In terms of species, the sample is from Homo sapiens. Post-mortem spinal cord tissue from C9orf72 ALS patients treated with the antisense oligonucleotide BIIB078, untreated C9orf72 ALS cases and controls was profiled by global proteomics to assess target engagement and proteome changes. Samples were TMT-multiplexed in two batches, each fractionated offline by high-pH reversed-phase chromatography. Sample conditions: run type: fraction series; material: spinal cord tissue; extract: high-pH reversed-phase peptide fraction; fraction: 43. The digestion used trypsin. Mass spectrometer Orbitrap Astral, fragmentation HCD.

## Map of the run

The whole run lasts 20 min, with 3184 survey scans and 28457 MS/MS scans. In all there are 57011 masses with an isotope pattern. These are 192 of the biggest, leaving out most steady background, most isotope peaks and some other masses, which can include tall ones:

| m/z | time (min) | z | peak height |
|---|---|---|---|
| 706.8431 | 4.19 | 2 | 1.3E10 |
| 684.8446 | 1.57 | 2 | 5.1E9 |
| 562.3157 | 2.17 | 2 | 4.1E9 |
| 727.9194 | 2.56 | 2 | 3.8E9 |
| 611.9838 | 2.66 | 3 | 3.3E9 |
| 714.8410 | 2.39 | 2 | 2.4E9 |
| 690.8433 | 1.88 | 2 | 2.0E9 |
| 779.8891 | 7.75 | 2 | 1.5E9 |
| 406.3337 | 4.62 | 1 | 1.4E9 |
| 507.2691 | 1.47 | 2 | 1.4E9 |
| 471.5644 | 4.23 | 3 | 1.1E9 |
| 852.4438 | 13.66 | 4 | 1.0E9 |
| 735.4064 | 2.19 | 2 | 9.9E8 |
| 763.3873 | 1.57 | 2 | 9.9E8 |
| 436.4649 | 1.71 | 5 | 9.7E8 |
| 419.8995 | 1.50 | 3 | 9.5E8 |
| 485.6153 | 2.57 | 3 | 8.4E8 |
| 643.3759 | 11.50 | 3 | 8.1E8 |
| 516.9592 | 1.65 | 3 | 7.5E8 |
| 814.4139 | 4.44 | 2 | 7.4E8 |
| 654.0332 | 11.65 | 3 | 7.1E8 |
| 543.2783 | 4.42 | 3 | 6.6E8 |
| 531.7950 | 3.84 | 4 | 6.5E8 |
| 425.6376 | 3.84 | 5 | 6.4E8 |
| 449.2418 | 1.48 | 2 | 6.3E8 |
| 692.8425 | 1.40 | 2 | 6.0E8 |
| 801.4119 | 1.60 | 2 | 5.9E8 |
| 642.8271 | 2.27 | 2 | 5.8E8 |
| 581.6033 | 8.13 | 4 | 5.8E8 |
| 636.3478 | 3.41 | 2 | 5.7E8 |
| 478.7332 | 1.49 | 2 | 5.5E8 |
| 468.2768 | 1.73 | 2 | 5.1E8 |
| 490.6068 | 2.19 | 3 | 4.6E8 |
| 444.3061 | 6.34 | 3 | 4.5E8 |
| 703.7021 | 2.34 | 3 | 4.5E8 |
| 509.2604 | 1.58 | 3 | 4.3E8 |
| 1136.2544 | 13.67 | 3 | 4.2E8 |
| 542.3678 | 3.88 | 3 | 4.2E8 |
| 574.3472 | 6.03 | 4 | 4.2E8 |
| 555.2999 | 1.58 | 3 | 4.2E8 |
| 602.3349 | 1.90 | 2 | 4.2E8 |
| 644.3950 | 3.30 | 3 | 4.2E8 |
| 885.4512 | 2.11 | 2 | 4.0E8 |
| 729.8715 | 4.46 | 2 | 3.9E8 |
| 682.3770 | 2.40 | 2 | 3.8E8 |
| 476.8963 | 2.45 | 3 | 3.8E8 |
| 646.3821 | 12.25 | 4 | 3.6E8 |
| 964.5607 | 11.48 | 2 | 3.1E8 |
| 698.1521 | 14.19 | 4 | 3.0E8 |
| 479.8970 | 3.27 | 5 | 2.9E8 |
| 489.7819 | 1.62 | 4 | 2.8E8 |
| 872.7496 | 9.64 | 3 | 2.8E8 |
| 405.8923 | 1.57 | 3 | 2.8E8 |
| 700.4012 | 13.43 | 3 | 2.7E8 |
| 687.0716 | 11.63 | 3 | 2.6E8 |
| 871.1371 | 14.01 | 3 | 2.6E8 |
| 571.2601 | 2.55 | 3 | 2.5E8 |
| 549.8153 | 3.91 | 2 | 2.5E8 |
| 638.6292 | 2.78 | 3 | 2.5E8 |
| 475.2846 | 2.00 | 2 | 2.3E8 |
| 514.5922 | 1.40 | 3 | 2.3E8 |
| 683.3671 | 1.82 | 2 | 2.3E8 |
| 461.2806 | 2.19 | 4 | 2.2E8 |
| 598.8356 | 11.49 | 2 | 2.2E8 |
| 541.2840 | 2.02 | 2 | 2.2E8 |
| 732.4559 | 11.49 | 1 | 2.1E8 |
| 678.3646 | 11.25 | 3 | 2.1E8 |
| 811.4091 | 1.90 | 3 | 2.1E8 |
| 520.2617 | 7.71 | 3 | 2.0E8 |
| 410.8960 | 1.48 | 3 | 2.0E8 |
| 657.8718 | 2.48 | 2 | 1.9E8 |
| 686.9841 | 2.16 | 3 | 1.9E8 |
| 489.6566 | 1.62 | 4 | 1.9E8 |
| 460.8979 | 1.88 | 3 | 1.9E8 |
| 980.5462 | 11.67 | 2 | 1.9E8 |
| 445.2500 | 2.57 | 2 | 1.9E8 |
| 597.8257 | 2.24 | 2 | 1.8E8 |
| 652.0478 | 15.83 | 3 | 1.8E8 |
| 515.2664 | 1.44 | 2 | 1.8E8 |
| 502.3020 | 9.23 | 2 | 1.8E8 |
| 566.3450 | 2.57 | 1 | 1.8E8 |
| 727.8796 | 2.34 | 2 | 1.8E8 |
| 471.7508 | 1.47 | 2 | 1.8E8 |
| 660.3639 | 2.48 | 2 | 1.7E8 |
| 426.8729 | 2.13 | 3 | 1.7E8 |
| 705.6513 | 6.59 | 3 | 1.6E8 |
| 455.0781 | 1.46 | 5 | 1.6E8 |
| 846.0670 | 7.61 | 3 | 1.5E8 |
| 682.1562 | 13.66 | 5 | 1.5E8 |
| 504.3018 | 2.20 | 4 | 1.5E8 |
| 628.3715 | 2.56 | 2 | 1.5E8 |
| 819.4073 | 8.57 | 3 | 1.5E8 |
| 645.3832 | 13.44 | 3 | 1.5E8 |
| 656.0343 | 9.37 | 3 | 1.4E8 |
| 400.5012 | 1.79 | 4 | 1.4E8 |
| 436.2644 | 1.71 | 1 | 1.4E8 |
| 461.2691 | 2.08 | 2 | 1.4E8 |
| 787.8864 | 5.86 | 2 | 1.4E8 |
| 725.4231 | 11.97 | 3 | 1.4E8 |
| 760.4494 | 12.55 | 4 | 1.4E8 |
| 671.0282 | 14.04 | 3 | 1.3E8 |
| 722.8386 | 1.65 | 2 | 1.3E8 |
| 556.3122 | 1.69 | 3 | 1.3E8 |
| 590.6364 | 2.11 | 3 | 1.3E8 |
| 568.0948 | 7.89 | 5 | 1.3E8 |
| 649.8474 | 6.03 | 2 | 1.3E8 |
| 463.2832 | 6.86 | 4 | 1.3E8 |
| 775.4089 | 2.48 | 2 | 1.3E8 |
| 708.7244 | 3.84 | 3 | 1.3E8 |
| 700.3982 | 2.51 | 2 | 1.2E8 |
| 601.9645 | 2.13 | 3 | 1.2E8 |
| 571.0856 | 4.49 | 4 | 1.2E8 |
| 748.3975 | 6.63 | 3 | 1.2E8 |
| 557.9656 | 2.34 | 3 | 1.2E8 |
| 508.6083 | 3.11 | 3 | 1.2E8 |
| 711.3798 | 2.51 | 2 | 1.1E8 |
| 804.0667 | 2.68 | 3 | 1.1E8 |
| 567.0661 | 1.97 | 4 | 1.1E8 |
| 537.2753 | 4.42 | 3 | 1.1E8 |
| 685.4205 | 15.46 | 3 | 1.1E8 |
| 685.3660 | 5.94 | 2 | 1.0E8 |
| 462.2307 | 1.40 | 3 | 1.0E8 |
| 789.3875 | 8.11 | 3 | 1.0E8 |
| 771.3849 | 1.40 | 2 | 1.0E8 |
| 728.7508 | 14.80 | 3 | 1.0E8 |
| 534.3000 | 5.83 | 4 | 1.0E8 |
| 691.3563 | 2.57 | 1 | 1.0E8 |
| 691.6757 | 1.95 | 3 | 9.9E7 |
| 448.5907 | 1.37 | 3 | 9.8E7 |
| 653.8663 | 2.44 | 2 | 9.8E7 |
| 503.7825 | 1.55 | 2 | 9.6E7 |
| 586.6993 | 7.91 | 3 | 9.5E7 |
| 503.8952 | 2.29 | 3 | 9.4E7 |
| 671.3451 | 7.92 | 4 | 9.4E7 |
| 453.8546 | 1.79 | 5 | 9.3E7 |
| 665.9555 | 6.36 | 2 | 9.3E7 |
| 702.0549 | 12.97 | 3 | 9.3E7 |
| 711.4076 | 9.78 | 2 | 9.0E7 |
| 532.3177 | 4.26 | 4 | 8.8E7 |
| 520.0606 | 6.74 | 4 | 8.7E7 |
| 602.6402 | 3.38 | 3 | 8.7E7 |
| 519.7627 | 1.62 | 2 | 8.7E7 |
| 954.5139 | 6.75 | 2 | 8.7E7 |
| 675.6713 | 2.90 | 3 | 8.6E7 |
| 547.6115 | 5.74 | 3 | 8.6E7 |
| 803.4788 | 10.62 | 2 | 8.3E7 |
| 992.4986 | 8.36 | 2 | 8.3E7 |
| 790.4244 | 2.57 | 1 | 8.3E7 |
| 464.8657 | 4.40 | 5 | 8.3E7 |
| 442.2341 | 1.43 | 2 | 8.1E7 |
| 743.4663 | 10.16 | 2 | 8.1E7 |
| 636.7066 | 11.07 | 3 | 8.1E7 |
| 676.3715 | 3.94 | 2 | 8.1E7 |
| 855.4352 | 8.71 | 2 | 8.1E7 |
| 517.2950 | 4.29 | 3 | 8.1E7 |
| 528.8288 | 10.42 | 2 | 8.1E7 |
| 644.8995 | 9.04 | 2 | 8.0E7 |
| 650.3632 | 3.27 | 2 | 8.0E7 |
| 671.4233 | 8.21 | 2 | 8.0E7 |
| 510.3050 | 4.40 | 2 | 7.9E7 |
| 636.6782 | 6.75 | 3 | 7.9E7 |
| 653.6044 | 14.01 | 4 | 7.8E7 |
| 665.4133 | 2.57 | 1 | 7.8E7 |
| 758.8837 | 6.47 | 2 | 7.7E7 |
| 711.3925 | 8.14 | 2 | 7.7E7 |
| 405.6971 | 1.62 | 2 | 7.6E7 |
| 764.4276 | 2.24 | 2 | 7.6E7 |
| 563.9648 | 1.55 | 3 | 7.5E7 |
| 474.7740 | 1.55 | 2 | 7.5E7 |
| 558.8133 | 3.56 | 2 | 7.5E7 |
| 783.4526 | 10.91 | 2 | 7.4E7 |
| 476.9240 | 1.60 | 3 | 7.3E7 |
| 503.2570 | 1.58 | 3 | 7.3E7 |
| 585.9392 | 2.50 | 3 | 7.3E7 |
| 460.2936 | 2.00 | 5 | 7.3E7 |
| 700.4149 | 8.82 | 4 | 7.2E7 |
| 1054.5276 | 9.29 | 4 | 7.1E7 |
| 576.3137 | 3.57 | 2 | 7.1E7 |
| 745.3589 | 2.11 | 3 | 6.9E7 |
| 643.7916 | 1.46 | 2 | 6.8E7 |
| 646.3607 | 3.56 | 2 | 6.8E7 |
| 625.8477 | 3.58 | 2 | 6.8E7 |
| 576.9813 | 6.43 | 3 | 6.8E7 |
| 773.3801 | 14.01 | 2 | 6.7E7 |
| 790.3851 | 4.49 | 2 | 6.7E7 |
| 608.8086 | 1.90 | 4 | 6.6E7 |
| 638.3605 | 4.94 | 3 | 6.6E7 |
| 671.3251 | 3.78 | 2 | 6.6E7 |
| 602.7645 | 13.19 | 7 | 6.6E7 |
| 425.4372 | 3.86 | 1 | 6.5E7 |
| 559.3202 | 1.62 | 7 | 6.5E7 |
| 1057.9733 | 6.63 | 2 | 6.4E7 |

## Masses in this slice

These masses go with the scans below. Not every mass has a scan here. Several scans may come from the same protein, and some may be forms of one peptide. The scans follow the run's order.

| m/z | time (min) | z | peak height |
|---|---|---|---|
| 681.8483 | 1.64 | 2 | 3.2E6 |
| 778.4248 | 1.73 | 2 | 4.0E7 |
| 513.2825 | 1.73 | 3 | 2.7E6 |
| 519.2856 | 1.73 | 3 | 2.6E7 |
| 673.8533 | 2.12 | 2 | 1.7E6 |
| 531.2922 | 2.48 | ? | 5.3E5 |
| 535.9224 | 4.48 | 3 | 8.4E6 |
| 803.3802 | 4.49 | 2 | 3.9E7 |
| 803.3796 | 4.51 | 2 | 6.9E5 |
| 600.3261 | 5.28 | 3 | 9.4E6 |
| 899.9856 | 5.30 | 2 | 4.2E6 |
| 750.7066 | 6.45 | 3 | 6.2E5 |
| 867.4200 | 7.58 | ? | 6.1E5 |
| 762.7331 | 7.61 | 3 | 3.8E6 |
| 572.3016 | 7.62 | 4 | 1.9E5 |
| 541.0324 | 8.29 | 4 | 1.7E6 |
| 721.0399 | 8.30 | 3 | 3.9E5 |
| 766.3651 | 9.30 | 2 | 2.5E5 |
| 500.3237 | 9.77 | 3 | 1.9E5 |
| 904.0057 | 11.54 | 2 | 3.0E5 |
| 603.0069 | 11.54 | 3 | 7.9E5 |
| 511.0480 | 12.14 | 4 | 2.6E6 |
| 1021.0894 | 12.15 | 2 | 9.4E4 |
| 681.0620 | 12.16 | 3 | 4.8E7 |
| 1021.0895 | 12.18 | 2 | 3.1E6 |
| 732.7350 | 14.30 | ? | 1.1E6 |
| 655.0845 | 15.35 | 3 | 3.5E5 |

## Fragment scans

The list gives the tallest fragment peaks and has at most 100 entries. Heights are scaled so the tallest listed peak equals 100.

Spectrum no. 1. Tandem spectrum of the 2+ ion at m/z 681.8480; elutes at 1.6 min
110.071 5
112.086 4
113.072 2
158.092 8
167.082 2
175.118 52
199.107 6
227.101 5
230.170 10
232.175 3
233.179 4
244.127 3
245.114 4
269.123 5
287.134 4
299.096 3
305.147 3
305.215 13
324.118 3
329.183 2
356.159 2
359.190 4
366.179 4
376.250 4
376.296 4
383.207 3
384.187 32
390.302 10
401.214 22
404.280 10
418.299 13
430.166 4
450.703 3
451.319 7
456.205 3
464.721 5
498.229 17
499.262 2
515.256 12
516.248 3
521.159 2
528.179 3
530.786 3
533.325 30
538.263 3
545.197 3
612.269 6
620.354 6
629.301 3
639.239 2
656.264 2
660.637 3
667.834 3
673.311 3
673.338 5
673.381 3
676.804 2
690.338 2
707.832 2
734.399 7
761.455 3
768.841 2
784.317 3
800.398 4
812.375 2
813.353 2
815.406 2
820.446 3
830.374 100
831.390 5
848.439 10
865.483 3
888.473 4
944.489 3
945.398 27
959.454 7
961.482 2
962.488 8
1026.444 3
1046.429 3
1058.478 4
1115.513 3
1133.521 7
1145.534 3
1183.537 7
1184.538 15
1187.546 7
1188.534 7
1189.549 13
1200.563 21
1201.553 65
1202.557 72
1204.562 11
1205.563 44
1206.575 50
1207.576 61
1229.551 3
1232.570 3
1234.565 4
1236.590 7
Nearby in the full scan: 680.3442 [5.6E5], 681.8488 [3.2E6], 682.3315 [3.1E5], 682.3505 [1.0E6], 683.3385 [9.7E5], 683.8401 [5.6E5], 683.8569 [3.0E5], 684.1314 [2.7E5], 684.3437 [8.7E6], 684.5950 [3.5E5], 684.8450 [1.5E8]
Peak assignments: 830.374 = y7, 175.118 = y1, 384.187 = y3-17, 533.325 = b2, 945.398 = y8, 401.214 = y3, 498.229 = y4-17, 418.299 = b1, 305.215 = intact tag, 515.256 = y4, 390.302 = a1, 848.439 = b5, 962.488 = b6, 158.092 = y1-17, 734.399 = b4, 612.269 = y5-17, 620.354 = b3, 673.338 = precursor-17^2, 112.086 = immonium R-17, 430.166 = SNNN internal, 287.134 = y2-17, 820.446 = a5, 629.301 = y5, 944.489 = b6-18, 383.207 = y3-18, 812.375 = y7-18, 813.353 = y7-17
Call: (tmtpro)-IDSNNNPER, very strong, 99%
Protein: Clathrin heavy chain 1 (CLTC, Q00610)

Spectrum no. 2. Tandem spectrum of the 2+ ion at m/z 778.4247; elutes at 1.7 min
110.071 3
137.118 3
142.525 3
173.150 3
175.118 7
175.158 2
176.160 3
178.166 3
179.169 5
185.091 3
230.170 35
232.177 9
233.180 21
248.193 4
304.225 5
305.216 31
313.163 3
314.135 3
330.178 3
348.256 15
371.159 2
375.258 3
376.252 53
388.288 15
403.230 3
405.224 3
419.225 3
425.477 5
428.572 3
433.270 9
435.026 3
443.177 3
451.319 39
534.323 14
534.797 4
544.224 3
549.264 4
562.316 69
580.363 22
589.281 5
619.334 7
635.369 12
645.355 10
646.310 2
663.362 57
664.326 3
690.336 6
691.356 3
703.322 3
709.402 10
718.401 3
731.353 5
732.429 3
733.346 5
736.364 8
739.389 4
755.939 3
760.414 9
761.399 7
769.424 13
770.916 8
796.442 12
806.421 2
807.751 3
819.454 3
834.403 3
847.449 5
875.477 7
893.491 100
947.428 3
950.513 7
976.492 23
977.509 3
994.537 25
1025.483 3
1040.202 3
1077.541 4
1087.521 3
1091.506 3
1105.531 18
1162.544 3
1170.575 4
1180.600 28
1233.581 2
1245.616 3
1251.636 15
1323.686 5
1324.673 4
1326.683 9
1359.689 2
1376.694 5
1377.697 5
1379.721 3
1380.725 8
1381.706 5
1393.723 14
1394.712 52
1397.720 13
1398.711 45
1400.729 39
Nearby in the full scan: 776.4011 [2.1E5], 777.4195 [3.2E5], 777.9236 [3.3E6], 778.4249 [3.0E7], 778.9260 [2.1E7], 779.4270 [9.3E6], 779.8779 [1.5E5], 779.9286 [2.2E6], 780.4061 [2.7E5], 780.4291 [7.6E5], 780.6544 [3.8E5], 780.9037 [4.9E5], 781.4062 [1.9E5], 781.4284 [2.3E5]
Peak assignments: 893.491 = y5, 562.316 = b3, 663.362 = b4, 376.252 = b1, 451.319 = y1, 305.216 = intact tag, 1180.600 = y8, 994.537 = y6, 976.492 = b7, 580.363 = y2, 1105.531 = b8, 348.256 = a1, 534.323 = a3, 769.424 = precursor-18^2, 796.442 = y4, 635.369 = a4, 645.355 = b4-18, 709.402 = y3, 760.414 = b5, 433.270 = b2, 875.477 = y5-18, 847.449 = b6, 1077.541 = a8, 185.091 = PS internal, 819.454 = a6, 314.135 = PSE internal, 443.177 = PSEE internal, 977.509 = y6-17, 1087.521 = b8-18
Call: (tmtpro)-AGETPSEEK(tmtpro), very strong, 99%
Protein: Neuromodulin (GAP43, P17677)

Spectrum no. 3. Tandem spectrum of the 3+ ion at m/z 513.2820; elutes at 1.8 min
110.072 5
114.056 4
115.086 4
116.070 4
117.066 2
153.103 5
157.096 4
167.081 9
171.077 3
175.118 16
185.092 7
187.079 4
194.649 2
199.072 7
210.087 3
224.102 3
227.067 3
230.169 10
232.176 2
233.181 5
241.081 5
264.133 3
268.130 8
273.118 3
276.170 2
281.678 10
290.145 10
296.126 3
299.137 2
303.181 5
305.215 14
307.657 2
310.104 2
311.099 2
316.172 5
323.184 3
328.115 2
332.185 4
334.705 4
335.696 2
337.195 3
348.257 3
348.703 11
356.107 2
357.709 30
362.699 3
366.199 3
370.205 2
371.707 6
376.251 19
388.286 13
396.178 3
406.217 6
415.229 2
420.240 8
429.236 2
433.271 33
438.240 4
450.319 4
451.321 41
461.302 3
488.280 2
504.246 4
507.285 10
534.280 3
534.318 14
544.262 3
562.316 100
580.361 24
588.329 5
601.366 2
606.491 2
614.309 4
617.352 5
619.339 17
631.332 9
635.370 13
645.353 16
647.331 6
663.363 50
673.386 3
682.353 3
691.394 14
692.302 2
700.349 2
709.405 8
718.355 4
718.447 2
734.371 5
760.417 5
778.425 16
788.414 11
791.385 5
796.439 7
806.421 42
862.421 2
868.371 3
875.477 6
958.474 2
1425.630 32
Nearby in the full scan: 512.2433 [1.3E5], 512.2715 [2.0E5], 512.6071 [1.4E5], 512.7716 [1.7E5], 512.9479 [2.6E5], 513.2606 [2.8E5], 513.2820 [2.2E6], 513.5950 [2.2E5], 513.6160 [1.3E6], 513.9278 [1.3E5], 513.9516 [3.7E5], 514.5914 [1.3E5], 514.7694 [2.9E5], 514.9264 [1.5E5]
Relative to scan 2, the neutral mass is about 18.01 Da lighter. Recurring here: scan 2's b1, b2, b3, b4, b5, y1, y2 and y3. Moved by the same mass: that scan's b7 to 958.474, y4 to 778.425, y5 to 875.477.
Peak assignments: 562.316 = b3, 663.363 = b4, 451.321 = y1, 433.271 = b2, 580.361 = y2, 376.251 = b1, 778.425 = y4, 645.353 = b4-18, 305.215 = intact tag, 691.394 = y3-18, 534.318 = a3, 635.370 = a4, 281.678 = y2-18^2, 167.081 = PS(-h2o) internal, 709.405 = y3, 268.130 = TPS(-h2o) internal, 199.072 = S(-h2o)E internal, 875.477 = y5, 760.417 = b5, 438.240 = y5^2, 296.126 = PS(-h2o)E internal, 348.257 = a1, 171.077 = S(-h2o)E-28 internal, 958.474 = b7, 328.115 = S(-h2o)EE internal, 429.236 = y5-18^2, 310.104 = S(-h2o)EE-18 internal
Call: (tmtpro)-AGETPS(-h2o)EEK(tmtpro), moderate, 65%; or (tmtpro)-AGETPSE(-h2o)EK(tmtpro), very weak, 20%
These differ only in where the modification sits.
Protein: Neuromodulin (GAP43, P17677)

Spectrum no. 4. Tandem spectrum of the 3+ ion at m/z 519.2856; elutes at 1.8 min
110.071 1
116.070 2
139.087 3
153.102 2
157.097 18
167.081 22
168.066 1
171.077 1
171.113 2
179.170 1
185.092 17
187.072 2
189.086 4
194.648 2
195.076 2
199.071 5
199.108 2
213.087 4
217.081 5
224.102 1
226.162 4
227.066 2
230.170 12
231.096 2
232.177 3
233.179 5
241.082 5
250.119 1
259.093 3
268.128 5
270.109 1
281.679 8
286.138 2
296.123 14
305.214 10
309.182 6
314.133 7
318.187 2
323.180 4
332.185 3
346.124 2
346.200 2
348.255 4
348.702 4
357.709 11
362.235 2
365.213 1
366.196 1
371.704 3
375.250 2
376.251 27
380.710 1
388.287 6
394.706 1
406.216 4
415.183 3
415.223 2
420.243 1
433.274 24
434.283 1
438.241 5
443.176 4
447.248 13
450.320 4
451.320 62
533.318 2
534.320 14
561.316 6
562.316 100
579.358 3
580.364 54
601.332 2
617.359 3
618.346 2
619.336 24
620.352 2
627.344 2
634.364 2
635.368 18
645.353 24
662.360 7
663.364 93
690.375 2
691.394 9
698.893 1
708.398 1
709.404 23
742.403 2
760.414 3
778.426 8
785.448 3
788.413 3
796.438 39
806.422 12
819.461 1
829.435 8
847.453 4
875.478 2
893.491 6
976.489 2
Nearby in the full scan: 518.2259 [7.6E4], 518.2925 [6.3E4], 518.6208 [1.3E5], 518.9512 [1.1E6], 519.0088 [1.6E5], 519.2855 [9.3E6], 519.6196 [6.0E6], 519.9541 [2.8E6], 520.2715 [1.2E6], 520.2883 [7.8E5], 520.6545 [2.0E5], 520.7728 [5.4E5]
Same neutral mass as scan 2, at another charge and at about the same time. Recurring here: scan 2's b5, b6, b7, y1, y2, y3, y4 and y5.
Peak assignments: 562.316 = b3, 663.364 = b4, 451.320 = y1, 580.364 = y2, 796.438 = y4, 376.251 = b1, 645.353 = b4-18, 433.274 = b2, 709.404 = y3, 167.081 = PS-18 internal, 157.097 = PS-28 internal, 635.368 = a4, 185.092 = PS internal, 534.320 = a3, 296.123 = PSE-18 internal, 447.248 = y5^2, 305.214 = intact tag, 691.394 = y3-18, 281.679 = y2-18^2, 829.435 = b6-18, 778.426 = y4-18, 314.133 = PSE internal, 893.491 = y5, 199.071 = SE-18 internal, 241.082 = EE-18 internal, 268.128 = TPS-18 internal, 438.241 = y5-18^2, 217.081 = SE internal, 847.453 = b6, 213.087 = ET-18 internal, 348.255 = a1, 189.086 = SE-28 internal, 226.162 = y1^2, 443.176 = PSEE internal, 760.414 = b5, 332.185 = y6^3, 259.093 = EE internal, 415.183 = ETPS internal, 875.478 = y5-18, 346.124 = SEE internal, 976.489 = b7, 346.200 = y3-18^2, 187.072 = GE internal, 231.096 = ET internal, 742.403 = b5-18, 286.138 = TPS internal, 199.108 = TP internal, 171.113 = TP-28 internal
Call: (tmtpro)-AGETPSEEK(tmtpro), very strong, 99%
Protein: Neuromodulin (GAP43, P17677)

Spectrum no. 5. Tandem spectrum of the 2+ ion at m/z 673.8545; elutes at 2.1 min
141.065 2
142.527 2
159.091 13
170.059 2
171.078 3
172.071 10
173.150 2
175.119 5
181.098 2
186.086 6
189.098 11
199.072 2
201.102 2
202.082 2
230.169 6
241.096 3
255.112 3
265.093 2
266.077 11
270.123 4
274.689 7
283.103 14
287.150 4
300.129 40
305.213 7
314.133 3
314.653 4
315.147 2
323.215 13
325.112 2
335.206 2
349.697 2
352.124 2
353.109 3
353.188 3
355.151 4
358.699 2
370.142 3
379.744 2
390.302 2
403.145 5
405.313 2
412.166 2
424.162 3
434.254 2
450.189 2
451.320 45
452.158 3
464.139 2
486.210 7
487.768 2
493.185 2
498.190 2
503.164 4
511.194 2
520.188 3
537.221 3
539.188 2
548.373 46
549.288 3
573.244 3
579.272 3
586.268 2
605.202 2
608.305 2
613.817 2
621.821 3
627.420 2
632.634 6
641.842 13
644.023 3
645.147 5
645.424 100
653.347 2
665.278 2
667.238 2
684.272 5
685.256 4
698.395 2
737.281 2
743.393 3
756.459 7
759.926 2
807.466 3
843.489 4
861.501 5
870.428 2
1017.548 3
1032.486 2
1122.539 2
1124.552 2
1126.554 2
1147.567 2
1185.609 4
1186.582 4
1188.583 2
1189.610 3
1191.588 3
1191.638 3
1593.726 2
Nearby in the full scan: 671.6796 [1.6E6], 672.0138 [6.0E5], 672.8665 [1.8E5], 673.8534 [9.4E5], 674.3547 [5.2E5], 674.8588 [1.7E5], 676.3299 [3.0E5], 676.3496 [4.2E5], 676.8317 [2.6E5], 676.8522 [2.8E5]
Peak assignments: no ion series assigned
Call: none found

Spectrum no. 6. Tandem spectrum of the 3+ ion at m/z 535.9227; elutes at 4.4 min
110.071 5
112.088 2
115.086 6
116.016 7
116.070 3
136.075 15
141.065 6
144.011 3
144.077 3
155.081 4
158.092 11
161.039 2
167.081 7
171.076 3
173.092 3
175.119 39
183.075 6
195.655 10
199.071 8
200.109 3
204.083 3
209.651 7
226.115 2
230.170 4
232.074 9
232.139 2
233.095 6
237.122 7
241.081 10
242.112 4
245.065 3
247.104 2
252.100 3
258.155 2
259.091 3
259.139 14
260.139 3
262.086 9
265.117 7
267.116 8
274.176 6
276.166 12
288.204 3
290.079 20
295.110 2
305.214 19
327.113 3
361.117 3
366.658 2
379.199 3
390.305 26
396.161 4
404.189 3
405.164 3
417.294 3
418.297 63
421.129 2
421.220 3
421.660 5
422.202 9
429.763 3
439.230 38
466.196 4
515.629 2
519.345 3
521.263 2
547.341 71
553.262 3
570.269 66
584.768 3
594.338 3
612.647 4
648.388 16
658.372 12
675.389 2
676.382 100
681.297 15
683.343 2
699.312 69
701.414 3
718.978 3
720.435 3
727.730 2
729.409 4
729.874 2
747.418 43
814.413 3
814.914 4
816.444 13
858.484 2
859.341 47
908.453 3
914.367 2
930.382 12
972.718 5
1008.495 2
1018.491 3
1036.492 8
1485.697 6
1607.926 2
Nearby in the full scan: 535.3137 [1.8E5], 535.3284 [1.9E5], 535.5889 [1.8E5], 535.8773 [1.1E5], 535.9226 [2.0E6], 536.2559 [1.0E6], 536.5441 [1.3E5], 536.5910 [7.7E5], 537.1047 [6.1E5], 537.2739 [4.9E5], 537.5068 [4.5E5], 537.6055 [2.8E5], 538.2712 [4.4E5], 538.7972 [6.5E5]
Peak assignments: 676.382 = b3, 547.341 = b2, 699.312 = y5, 570.269 = y4, 418.297 = b1, 859.341 = y6, 747.418 = b4, 175.119 = y1, 439.230 = y3, 390.305 = a1, 290.079 = C(cam)E internal, 305.214 = intact tag, 648.388 = a3, 136.075 = immonium Y, 681.297 = y5-18, 259.139 = y2-17, 276.166 = y2, 930.382 = y7, 658.372 = b3-18, 158.092 = y1-17, 241.081 = EE-18 internal, 422.202 = y3-17, 232.074 = AC(cam) internal, 262.086 = C(cam)E-28 internal, 267.116 = MY-28 internal, 1036.492 = b6, 265.117 = YT internal, 237.122 = YT-28 internal, 421.660 = y6-17^2, 729.409 = b4-18, 396.161 = MYT internal, 519.345 = a2, 361.117 = EAC(cam) internal, 421.220 = y3-18, 259.091 = EE internal, 295.110 = MY internal, 258.155 = y2-18, 112.088 = immonium R-17, 1008.495 = a6
Call: (tmtpro)-IEEAC(cam)EMYTR, very strong, 99%
Protein: Beta-soluble NSF attachment protein (NAPB, Q9H115)

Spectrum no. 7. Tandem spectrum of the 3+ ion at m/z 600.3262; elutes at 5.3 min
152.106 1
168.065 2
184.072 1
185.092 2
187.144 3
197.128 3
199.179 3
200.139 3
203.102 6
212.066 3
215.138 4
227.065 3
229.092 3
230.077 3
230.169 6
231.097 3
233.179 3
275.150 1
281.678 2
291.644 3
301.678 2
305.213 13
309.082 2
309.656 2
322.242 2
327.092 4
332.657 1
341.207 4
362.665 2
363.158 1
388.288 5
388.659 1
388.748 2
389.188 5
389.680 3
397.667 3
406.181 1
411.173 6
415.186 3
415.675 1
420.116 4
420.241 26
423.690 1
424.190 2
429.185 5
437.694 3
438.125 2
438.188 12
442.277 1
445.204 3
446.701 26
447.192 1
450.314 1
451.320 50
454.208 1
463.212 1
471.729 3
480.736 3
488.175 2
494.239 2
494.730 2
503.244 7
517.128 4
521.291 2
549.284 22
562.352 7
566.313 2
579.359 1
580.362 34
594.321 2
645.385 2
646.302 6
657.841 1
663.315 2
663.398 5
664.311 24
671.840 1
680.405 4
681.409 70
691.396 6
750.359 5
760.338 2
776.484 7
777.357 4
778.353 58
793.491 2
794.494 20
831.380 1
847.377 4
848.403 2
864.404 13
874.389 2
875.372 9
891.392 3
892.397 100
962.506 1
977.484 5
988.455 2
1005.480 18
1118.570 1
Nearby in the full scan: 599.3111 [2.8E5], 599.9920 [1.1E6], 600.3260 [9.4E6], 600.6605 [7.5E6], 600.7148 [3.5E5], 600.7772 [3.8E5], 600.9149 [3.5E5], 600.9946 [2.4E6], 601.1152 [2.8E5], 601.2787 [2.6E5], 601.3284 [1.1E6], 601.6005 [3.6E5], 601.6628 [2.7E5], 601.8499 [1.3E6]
Peak assignments: 892.397 = b5, 681.409 = y3, 778.353 = b4, 451.320 = y1, 580.362 = y2, 420.241 = b1, 664.311 = b3, 549.284 = b2, 794.494 = y4, 1005.480 = b6, 305.213 = intact tag, 864.404 = a5, 875.372 = b5-17, 776.484 = y4-18, 562.352 = y2-18, 646.302 = b3-18, 203.102 = TE-28 internal, 977.484 = a6, 663.398 = y3-18, 750.359 = a4, 215.138 = LT internal, 341.207 = y3^2, 229.092 = NN internal, 231.097 = TE internal, 187.144 = LT-28 internal, 230.077 = DN internal, 197.128 = LT-18 internal, 281.678 = y2-18^2, 388.748 = y4-18^2, 594.321 = precursor-18^3, 874.389 = b5-18, 760.338 = b4-18, 521.291 = a2, 988.455 = b6-17, 1118.570 = b7
Call: (tmtpro)-DEDNNLLTEK(tmtpro), very strong, 99%
Protein: SPARC (SPARC, P09486)

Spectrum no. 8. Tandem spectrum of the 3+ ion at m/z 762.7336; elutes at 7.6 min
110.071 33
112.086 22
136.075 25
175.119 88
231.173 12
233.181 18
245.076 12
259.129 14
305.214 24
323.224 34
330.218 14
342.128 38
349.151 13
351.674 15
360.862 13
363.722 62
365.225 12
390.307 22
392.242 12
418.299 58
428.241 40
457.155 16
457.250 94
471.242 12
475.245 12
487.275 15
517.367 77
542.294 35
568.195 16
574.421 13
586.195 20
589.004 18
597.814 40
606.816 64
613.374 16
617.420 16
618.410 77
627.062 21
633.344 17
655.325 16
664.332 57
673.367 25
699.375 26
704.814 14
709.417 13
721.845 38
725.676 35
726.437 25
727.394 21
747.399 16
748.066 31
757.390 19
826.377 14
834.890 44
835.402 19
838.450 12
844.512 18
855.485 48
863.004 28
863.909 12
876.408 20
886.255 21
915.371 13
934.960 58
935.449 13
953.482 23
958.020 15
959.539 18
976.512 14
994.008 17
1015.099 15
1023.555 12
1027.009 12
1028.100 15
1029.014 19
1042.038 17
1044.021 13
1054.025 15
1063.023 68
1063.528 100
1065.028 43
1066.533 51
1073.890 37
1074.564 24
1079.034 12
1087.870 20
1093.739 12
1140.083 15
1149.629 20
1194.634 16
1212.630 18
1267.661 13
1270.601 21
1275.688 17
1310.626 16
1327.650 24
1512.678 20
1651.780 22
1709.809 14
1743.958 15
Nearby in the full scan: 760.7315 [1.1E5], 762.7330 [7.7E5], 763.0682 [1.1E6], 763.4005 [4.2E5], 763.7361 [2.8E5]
Peak assignments: 457.250 = y4, 175.119 = y1, 517.367 = b2, 618.410 = b3, 606.816 = y10^2, 363.722 = y6^2, 418.299 = b1, 934.960 = y16^2, 664.332 = y11^2, 855.485 = y7, 834.890 = y14^2, 428.241 = y7^2, 597.814 = y10-18^2, 342.128 = PED internal, 721.845 = y12^2, 542.294 = y9^2, 726.437 = y6, 1327.650 = y11, 305.214 = intact tag, 1074.564 = b7, 953.482 = y8-17, 390.307 = a1, 112.086 = immonium R-17, 1651.780 = y14-17, 586.195 = PEDDE internal, 876.408 = y15-18^2, 1212.630 = y10, 959.539 = b6, 844.512 = b5, 1310.626 = y11-17, 1194.634 = y10-18, 457.155 = PEDD internal, 655.325 = y11-18^2, 826.377 = y14-17^2, 709.417 = y6-17, 471.242 = LDEL internal, 245.076 = ED internal, 838.450 = y7-17
Call: (tmtpro)-LVTPEDDELDELRPGQR, very strong, 99%
Protein: Protein VAC14 homolog (VAC14, Q08AM6)

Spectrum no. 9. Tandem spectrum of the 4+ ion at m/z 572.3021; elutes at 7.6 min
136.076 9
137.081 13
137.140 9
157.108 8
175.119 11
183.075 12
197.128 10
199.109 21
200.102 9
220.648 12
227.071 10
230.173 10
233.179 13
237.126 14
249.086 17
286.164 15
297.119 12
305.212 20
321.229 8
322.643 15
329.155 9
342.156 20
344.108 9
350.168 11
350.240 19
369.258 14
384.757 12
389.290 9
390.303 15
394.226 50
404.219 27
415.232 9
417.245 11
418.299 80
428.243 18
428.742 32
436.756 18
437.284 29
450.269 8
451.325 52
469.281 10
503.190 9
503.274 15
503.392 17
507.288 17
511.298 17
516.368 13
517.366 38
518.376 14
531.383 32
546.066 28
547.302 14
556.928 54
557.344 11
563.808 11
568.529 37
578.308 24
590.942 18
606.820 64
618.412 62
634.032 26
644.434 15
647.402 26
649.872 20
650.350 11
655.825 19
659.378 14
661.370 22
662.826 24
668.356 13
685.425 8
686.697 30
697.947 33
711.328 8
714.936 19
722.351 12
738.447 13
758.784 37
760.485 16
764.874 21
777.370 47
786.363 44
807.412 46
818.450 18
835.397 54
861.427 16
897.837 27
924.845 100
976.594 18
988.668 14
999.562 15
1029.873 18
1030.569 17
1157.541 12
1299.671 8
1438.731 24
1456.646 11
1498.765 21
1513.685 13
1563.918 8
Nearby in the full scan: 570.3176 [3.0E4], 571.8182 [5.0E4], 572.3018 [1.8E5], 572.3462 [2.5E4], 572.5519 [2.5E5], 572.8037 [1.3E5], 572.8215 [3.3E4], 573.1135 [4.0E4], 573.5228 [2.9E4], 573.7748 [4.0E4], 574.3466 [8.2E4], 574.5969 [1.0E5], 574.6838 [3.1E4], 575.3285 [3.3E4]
Same neutral mass as scan 8, in a different charge state and at about the same time. The peaks in common include that scan's b1, b2, b3, y1, y7^2 and y10^2.
Peak assignments: 418.299 = b1, 606.820 = y10^2, 618.412 = b3, 556.928 = y14^3, 777.370 = y13-18^2, 786.363 = y13^2, 517.366 = b2, 305.212 = intact tag, 655.825 = y11-17^2, 428.243 = y7^2, 390.303 = a1, 175.119 = y1, 157.108 = y1-18
Call: (tmtpro)-LVTPEDDELDELRPGQR, strong, 90%
Protein: Protein VAC14 homolog (VAC14, Q08AM6)

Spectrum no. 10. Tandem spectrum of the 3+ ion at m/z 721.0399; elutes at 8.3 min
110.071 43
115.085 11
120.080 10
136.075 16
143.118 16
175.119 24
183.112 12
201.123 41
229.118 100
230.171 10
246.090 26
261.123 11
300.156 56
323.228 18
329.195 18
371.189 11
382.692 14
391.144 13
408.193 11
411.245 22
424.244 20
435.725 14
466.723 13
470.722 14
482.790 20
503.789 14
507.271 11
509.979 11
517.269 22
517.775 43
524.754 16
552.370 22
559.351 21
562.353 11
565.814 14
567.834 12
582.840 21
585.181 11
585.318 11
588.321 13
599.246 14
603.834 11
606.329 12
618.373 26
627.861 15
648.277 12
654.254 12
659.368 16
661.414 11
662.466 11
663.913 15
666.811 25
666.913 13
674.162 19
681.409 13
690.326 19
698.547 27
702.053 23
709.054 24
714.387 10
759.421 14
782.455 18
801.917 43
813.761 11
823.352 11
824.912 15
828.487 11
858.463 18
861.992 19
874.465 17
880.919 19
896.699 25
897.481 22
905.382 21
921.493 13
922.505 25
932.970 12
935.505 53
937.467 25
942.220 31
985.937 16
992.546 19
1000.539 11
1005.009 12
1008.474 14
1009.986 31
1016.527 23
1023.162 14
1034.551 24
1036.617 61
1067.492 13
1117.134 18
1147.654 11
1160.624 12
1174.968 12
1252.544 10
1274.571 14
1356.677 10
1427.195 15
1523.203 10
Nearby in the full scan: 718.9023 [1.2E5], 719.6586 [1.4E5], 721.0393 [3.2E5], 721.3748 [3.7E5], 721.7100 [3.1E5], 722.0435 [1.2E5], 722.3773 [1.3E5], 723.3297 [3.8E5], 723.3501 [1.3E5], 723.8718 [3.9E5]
Peak assignments: 229.118 = b2, 300.156 = b3, 517.775 = y6^2, 110.071 = immonium H, 201.123 = a2, 1034.551 = y6, 1016.527 = y6-18, 897.481 = y5, 552.370 = y2, 690.326 = b13^2, 782.455 = y4, 659.368 = y9^2, 565.814 = y7-17^2, 759.421 = y11^2, 681.409 = y3, 371.189 = AEGI internal
Call: VEAVNMAEGIIHDTETK(tmtpro), very strong, 99%
Protein: Stress-70 protein, mitochondrial (HSPA9, P38646)

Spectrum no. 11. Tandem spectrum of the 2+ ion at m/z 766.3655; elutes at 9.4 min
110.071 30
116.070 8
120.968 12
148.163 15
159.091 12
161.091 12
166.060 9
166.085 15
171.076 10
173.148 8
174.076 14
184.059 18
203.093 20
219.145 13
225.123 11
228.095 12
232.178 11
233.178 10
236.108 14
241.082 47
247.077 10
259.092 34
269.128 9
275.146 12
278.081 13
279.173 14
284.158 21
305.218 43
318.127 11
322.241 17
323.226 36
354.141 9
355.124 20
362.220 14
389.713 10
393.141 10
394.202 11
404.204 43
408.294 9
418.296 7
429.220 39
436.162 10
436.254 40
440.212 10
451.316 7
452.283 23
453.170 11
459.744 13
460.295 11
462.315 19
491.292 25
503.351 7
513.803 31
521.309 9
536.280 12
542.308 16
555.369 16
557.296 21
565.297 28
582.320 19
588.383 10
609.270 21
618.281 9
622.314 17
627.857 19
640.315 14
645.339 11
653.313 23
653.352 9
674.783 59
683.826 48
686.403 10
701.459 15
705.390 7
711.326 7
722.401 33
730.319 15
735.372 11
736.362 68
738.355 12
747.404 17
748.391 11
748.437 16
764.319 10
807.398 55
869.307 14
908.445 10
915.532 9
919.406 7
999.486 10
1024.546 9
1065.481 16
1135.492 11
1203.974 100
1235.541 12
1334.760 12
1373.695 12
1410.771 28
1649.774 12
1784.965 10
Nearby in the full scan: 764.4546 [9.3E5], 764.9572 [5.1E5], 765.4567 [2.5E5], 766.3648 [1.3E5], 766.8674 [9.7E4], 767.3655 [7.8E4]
Peak assignments: 736.362 = b4, 807.398 = b5, 436.254 = b1, 565.297 = b2, 622.314 = b3, 1065.481 = b7, 166.085 = y1, 279.173 = y2, 1235.541 = b9-18, 1135.492 = b8-17, 919.406 = b6-17
Call: (tmtpro)-MEGNAEESTLF, very strong, 99%
Protein: Clathrin heavy chain 1 (CLTC, Q00610)

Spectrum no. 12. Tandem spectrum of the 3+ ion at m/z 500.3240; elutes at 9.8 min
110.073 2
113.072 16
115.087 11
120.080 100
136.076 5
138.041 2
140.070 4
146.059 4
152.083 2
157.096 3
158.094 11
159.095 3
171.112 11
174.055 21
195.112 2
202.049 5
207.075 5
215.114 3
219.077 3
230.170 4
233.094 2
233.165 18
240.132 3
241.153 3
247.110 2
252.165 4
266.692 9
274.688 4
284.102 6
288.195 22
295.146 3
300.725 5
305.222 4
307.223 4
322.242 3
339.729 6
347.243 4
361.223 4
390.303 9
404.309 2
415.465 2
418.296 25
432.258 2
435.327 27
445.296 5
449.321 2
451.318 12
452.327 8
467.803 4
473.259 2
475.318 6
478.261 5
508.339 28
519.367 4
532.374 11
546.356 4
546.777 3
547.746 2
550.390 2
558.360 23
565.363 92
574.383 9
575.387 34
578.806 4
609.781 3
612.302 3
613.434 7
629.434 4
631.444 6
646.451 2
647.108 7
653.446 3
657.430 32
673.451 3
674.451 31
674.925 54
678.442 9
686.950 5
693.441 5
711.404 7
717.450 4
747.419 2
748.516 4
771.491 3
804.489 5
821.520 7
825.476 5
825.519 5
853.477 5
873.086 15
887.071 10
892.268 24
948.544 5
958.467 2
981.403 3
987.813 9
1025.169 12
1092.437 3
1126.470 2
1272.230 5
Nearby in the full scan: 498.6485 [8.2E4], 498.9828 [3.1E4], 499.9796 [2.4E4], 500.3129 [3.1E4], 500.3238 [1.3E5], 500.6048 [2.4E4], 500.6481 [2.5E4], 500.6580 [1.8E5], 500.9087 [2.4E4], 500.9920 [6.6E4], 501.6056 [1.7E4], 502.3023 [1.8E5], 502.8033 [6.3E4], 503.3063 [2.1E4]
Peak assignments: 120.080 = immonium F, 565.363 = y3, 575.387 = b2, 657.430 = b3-17, 674.451 = b3, 508.339 = y2, 418.296 = b1, 558.360 = b2-17, 288.195 = b2^2, 451.318 = y1, 171.112 = IG internal, 678.442 = y4, 390.303 = a1, 821.520 = b4, 339.729 = y4^2, 825.519 = y5, 804.489 = b4-17, 467.803 = b5^2, 646.451 = a3
Call: (tmtpro)-IR(cit)VFIGGK(tmtpro), strong, 90%
Protein: Solute carrier family 12 member 2 (SLC12A2, P55011)

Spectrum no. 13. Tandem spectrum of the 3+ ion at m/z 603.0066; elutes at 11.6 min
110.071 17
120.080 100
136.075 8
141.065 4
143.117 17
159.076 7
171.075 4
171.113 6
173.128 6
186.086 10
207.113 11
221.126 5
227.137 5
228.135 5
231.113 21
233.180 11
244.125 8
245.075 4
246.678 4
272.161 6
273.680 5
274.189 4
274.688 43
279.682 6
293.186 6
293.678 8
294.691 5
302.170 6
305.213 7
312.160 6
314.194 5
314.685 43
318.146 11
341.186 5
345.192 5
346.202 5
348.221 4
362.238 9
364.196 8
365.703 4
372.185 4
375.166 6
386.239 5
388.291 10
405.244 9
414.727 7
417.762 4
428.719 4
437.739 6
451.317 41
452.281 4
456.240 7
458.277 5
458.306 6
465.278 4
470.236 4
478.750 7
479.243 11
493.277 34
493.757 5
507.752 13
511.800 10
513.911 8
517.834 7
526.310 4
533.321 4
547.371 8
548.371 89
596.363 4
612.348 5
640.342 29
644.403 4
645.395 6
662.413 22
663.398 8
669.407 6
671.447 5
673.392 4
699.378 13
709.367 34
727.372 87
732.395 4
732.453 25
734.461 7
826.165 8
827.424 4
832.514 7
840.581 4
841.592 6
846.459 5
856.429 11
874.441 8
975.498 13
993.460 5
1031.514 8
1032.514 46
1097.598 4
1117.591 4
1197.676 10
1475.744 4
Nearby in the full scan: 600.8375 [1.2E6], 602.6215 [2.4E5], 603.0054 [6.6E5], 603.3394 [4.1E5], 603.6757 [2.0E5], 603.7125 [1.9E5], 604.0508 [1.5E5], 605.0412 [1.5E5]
Peak assignments: 120.080 = immonium F, 548.371 = y2, 727.372 = b4, 1032.514 = b7, 274.688 = y2^2, 451.317 = y1, 709.367 = b4-18, 493.277 = b2, 640.342 = b3, 662.413 = y3, 143.117 = GL-28 internal, 975.498 = b6, 699.378 = a4, 856.429 = b5-18, 362.238 = b1, 874.441 = b5, 832.514 = y5, 305.213 = intact tag, 159.076 = TG internal, 645.395 = y3-17, 272.161 = TGL internal, 171.113 = GL internal, 612.348 = a3, 228.135 = LN internal, 458.277 = y6-18^2, 644.403 = y3-18, 141.065 = TG-18 internal, 465.278 = a2
Call: (tmtpro)-GMFSFTGLNPK(tmtpro), very strong, 99%
Protein: Aspartate aminotransferase, cytoplasmic (GOT1, P17174)

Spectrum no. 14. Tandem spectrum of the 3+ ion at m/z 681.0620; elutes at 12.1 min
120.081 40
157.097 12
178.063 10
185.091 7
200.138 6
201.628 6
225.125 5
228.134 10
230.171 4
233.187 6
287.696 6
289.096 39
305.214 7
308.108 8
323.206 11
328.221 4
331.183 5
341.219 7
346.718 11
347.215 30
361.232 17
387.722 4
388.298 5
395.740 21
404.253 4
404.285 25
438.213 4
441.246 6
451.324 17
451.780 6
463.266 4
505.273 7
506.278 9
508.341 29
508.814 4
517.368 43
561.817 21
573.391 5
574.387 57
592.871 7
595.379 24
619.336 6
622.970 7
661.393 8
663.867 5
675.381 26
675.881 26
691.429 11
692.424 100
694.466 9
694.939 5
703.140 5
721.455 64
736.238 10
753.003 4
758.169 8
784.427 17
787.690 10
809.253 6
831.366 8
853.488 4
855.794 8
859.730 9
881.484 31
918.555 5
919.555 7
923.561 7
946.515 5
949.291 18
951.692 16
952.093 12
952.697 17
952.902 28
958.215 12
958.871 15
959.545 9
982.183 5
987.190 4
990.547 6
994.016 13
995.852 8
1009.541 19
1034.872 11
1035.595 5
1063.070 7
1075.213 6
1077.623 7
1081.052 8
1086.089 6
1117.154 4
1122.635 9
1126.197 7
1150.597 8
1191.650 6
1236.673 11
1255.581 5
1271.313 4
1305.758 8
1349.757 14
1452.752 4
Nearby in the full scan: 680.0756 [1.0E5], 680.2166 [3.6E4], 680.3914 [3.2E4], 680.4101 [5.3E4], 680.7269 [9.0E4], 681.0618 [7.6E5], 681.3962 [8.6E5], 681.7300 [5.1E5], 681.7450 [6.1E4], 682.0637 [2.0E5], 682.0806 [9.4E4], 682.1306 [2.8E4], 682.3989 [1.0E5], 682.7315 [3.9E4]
Peak assignments: 692.424 = y4, 721.455 = b4, 574.387 = b3, 517.368 = b2, 120.081 = immonium F, 289.096 = C(cam)Q internal, 881.484 = b5, 508.341 = y2, 675.381 = precursor-17^3, 404.285 = b1, 595.379 = y3, 1009.541 = b6, 451.324 = y1, 1349.757 = b9, 157.097 = PS-28 internal, 346.718 = y4^2, 1236.673 = b8, 228.134 = LN internal, 1122.635 = b7, 308.108 = FC(cam) internal, 185.091 = PS internal, 341.219 = LNL internal, 305.214 = intact tag, 919.555 = y6, 200.138 = LN-28 internal, 853.488 = a5
Call: (tmtpro)-VLGFC(cam)QLNLPSGK(tmtpro), very strong, 99%
Protein: Sodium/potassium-transporting ATPase subunit alpha-2 (ATP1A2, P50993)

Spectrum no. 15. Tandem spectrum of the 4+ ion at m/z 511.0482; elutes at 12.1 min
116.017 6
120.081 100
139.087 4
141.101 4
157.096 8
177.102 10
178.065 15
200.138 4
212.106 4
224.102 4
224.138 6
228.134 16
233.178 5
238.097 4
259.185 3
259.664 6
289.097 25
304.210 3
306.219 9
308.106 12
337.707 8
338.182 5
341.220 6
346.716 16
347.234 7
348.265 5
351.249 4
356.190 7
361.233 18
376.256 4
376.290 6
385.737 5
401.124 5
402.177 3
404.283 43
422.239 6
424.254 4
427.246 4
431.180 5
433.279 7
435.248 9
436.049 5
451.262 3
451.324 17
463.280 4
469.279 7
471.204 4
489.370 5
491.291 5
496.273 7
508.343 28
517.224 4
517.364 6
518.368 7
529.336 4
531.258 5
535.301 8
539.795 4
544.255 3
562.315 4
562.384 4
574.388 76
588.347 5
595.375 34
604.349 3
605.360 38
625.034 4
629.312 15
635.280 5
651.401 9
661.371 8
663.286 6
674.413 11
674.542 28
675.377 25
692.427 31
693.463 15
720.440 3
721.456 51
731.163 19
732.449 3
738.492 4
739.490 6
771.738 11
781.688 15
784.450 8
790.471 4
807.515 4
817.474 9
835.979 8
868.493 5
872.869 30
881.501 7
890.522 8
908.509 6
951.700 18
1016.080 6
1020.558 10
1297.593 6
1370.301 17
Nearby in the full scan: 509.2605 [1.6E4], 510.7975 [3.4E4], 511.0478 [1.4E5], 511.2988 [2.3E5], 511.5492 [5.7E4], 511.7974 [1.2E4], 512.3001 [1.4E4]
The same neutral mass as scan 14, in a different charge state and at about the same time. Recurring here: scan 14's b2, b3, b4, y1, y2, y3, y4 and y4^2.
Peak assignments: 120.081 = immonium F, 574.388 = b3, 721.456 = b4, 404.283 = b1, 595.375 = y3, 692.427 = y4, 508.343 = y2, 451.324 = y1, 346.716 = y4^2, 693.463 = a4, 674.413 = y4-18, 469.279 = QLNL internal, 517.364 = b2, 376.290 = a1, 341.220 = LNL internal, 489.370 = a2
Call: (tmtpro)-VLGFC(cam)QLNLPSGK(tmtpro), very strong, 99%
Protein: Sodium/potassium-transporting ATPase subunit alpha-2 (ATP1A2, P50993)

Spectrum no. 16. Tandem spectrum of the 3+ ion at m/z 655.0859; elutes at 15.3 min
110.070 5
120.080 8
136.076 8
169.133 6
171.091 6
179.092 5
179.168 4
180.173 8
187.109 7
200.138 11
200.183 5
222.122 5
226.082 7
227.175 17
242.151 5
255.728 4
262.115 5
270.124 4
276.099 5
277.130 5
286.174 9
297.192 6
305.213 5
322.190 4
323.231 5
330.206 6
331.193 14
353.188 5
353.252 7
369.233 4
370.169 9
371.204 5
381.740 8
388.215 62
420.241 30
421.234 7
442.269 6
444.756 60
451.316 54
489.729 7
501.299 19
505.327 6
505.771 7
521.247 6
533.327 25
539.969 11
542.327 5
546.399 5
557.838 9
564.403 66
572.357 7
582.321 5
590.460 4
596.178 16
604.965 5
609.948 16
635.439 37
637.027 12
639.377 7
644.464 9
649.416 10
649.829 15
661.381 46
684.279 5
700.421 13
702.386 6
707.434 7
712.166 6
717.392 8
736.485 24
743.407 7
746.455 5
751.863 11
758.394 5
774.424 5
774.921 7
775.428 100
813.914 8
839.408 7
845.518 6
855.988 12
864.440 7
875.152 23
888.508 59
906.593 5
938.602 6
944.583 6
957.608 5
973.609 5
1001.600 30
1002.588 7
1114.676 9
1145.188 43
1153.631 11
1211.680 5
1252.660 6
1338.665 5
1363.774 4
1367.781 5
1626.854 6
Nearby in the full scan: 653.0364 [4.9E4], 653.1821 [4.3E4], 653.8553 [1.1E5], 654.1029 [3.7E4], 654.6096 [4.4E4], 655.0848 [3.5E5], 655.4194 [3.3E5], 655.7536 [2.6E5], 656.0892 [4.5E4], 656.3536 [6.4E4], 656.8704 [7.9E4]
Peak assignments: 775.428 = b4, 564.403 = y2, 888.508 = b5, 451.316 = y1, 661.381 = b3, 635.439 = y3, 1001.600 = b6, 420.241 = b1, 533.327 = b2, 736.485 = y4, 649.416 = precursor-17^3, 1114.676 = b7, 286.174 = LTA internal, 505.327 = a2, 305.213 = intact tag, 758.394 = b4-17
Call: (tmtpro)-N(deam)LQNLLILTAIK(tmtpro), very strong, 99%
Protein: Clathrin heavy chain 1 (CLTC, Q00610) (or a close relative)

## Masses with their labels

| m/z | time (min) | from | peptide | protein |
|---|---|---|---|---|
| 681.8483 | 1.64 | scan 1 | (tmtpro)-IDSNNNPER | CLTC |
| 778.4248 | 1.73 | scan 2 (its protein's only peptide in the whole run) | (tmtpro)-AGETPSEEK(tmtpro) | GAP43 (rests on one peptide) |
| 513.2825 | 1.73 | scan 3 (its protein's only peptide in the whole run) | (tmtpro)-AGETPS(-h2o)EEK(tmtpro) (site uncertain) | GAP43 (rests on one peptide) |
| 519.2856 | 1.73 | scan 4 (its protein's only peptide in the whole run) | (tmtpro)-AGETPSEEK(tmtpro) | GAP43 (rests on one peptide) |
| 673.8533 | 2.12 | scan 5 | unknown | - |
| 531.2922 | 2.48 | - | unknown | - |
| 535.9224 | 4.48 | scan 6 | (tmtpro)-IEEAC(cam)EMYTR | NAPB |
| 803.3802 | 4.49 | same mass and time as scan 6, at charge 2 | (tmtpro)-IEEAC(cam)EMYTR | NAPB |
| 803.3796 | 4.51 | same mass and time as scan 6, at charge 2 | (tmtpro)-IEEAC(cam)EMYTR | NAPB |
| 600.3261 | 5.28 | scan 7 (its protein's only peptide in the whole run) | (tmtpro)-DEDNNLLTEK(tmtpro) | SPARC (rests on one peptide) |
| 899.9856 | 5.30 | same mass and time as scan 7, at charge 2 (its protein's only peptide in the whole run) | (tmtpro)-DEDNNLLTEK(tmtpro) | SPARC (rests on one peptide) |
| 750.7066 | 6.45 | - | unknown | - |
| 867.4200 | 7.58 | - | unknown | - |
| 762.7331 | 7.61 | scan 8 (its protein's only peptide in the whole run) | (tmtpro)-LVTPEDDELDELRPGQR | VAC14 (rests on one peptide) |
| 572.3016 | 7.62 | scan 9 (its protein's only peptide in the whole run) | (tmtpro)-LVTPEDDELDELRPGQR | VAC14 (rests on one peptide) |
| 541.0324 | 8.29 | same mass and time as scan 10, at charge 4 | VEAVNMAEGIIHDTETK(tmtpro) | HSPA9 |
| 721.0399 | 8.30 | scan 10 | VEAVNMAEGIIHDTETK(tmtpro) | HSPA9 |
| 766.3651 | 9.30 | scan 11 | (tmtpro)-MEGNAEESTLF | CLTC |
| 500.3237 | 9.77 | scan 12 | (tmtpro)-IR(cit)VFIGGK(tmtpro) | SLC12A2 |
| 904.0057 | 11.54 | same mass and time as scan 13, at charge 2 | (tmtpro)-GMFSFTGLNPK(tmtpro) | GOT1 |
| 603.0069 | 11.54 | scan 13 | (tmtpro)-GMFSFTGLNPK(tmtpro) | GOT1 |
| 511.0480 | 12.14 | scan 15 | (tmtpro)-VLGFC(cam)QLNLPSGK(tmtpro) | ATP1A2 |
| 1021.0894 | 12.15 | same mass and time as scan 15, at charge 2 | (tmtpro)-VLGFC(cam)QLNLPSGK(tmtpro) | ATP1A2 |
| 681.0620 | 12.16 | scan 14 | (tmtpro)-VLGFC(cam)QLNLPSGK(tmtpro) | ATP1A2 |
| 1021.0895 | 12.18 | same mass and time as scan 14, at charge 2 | (tmtpro)-VLGFC(cam)QLNLPSGK(tmtpro) | ATP1A2 |
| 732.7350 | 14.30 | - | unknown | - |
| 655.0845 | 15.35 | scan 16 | (tmtpro)-N(deam)LQNLLILTAIK(tmtpro) | CLTC (or a close relative) |

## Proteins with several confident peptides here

- Scans 1, 11 and 16: 3 peptides of Clathrin heavy chain 1 (CLTC, Q00610). These scans cover residues 206-216, 884-892 and 1023-1034 of its 1675 residues. 1 of the peptides could also come from a close relative.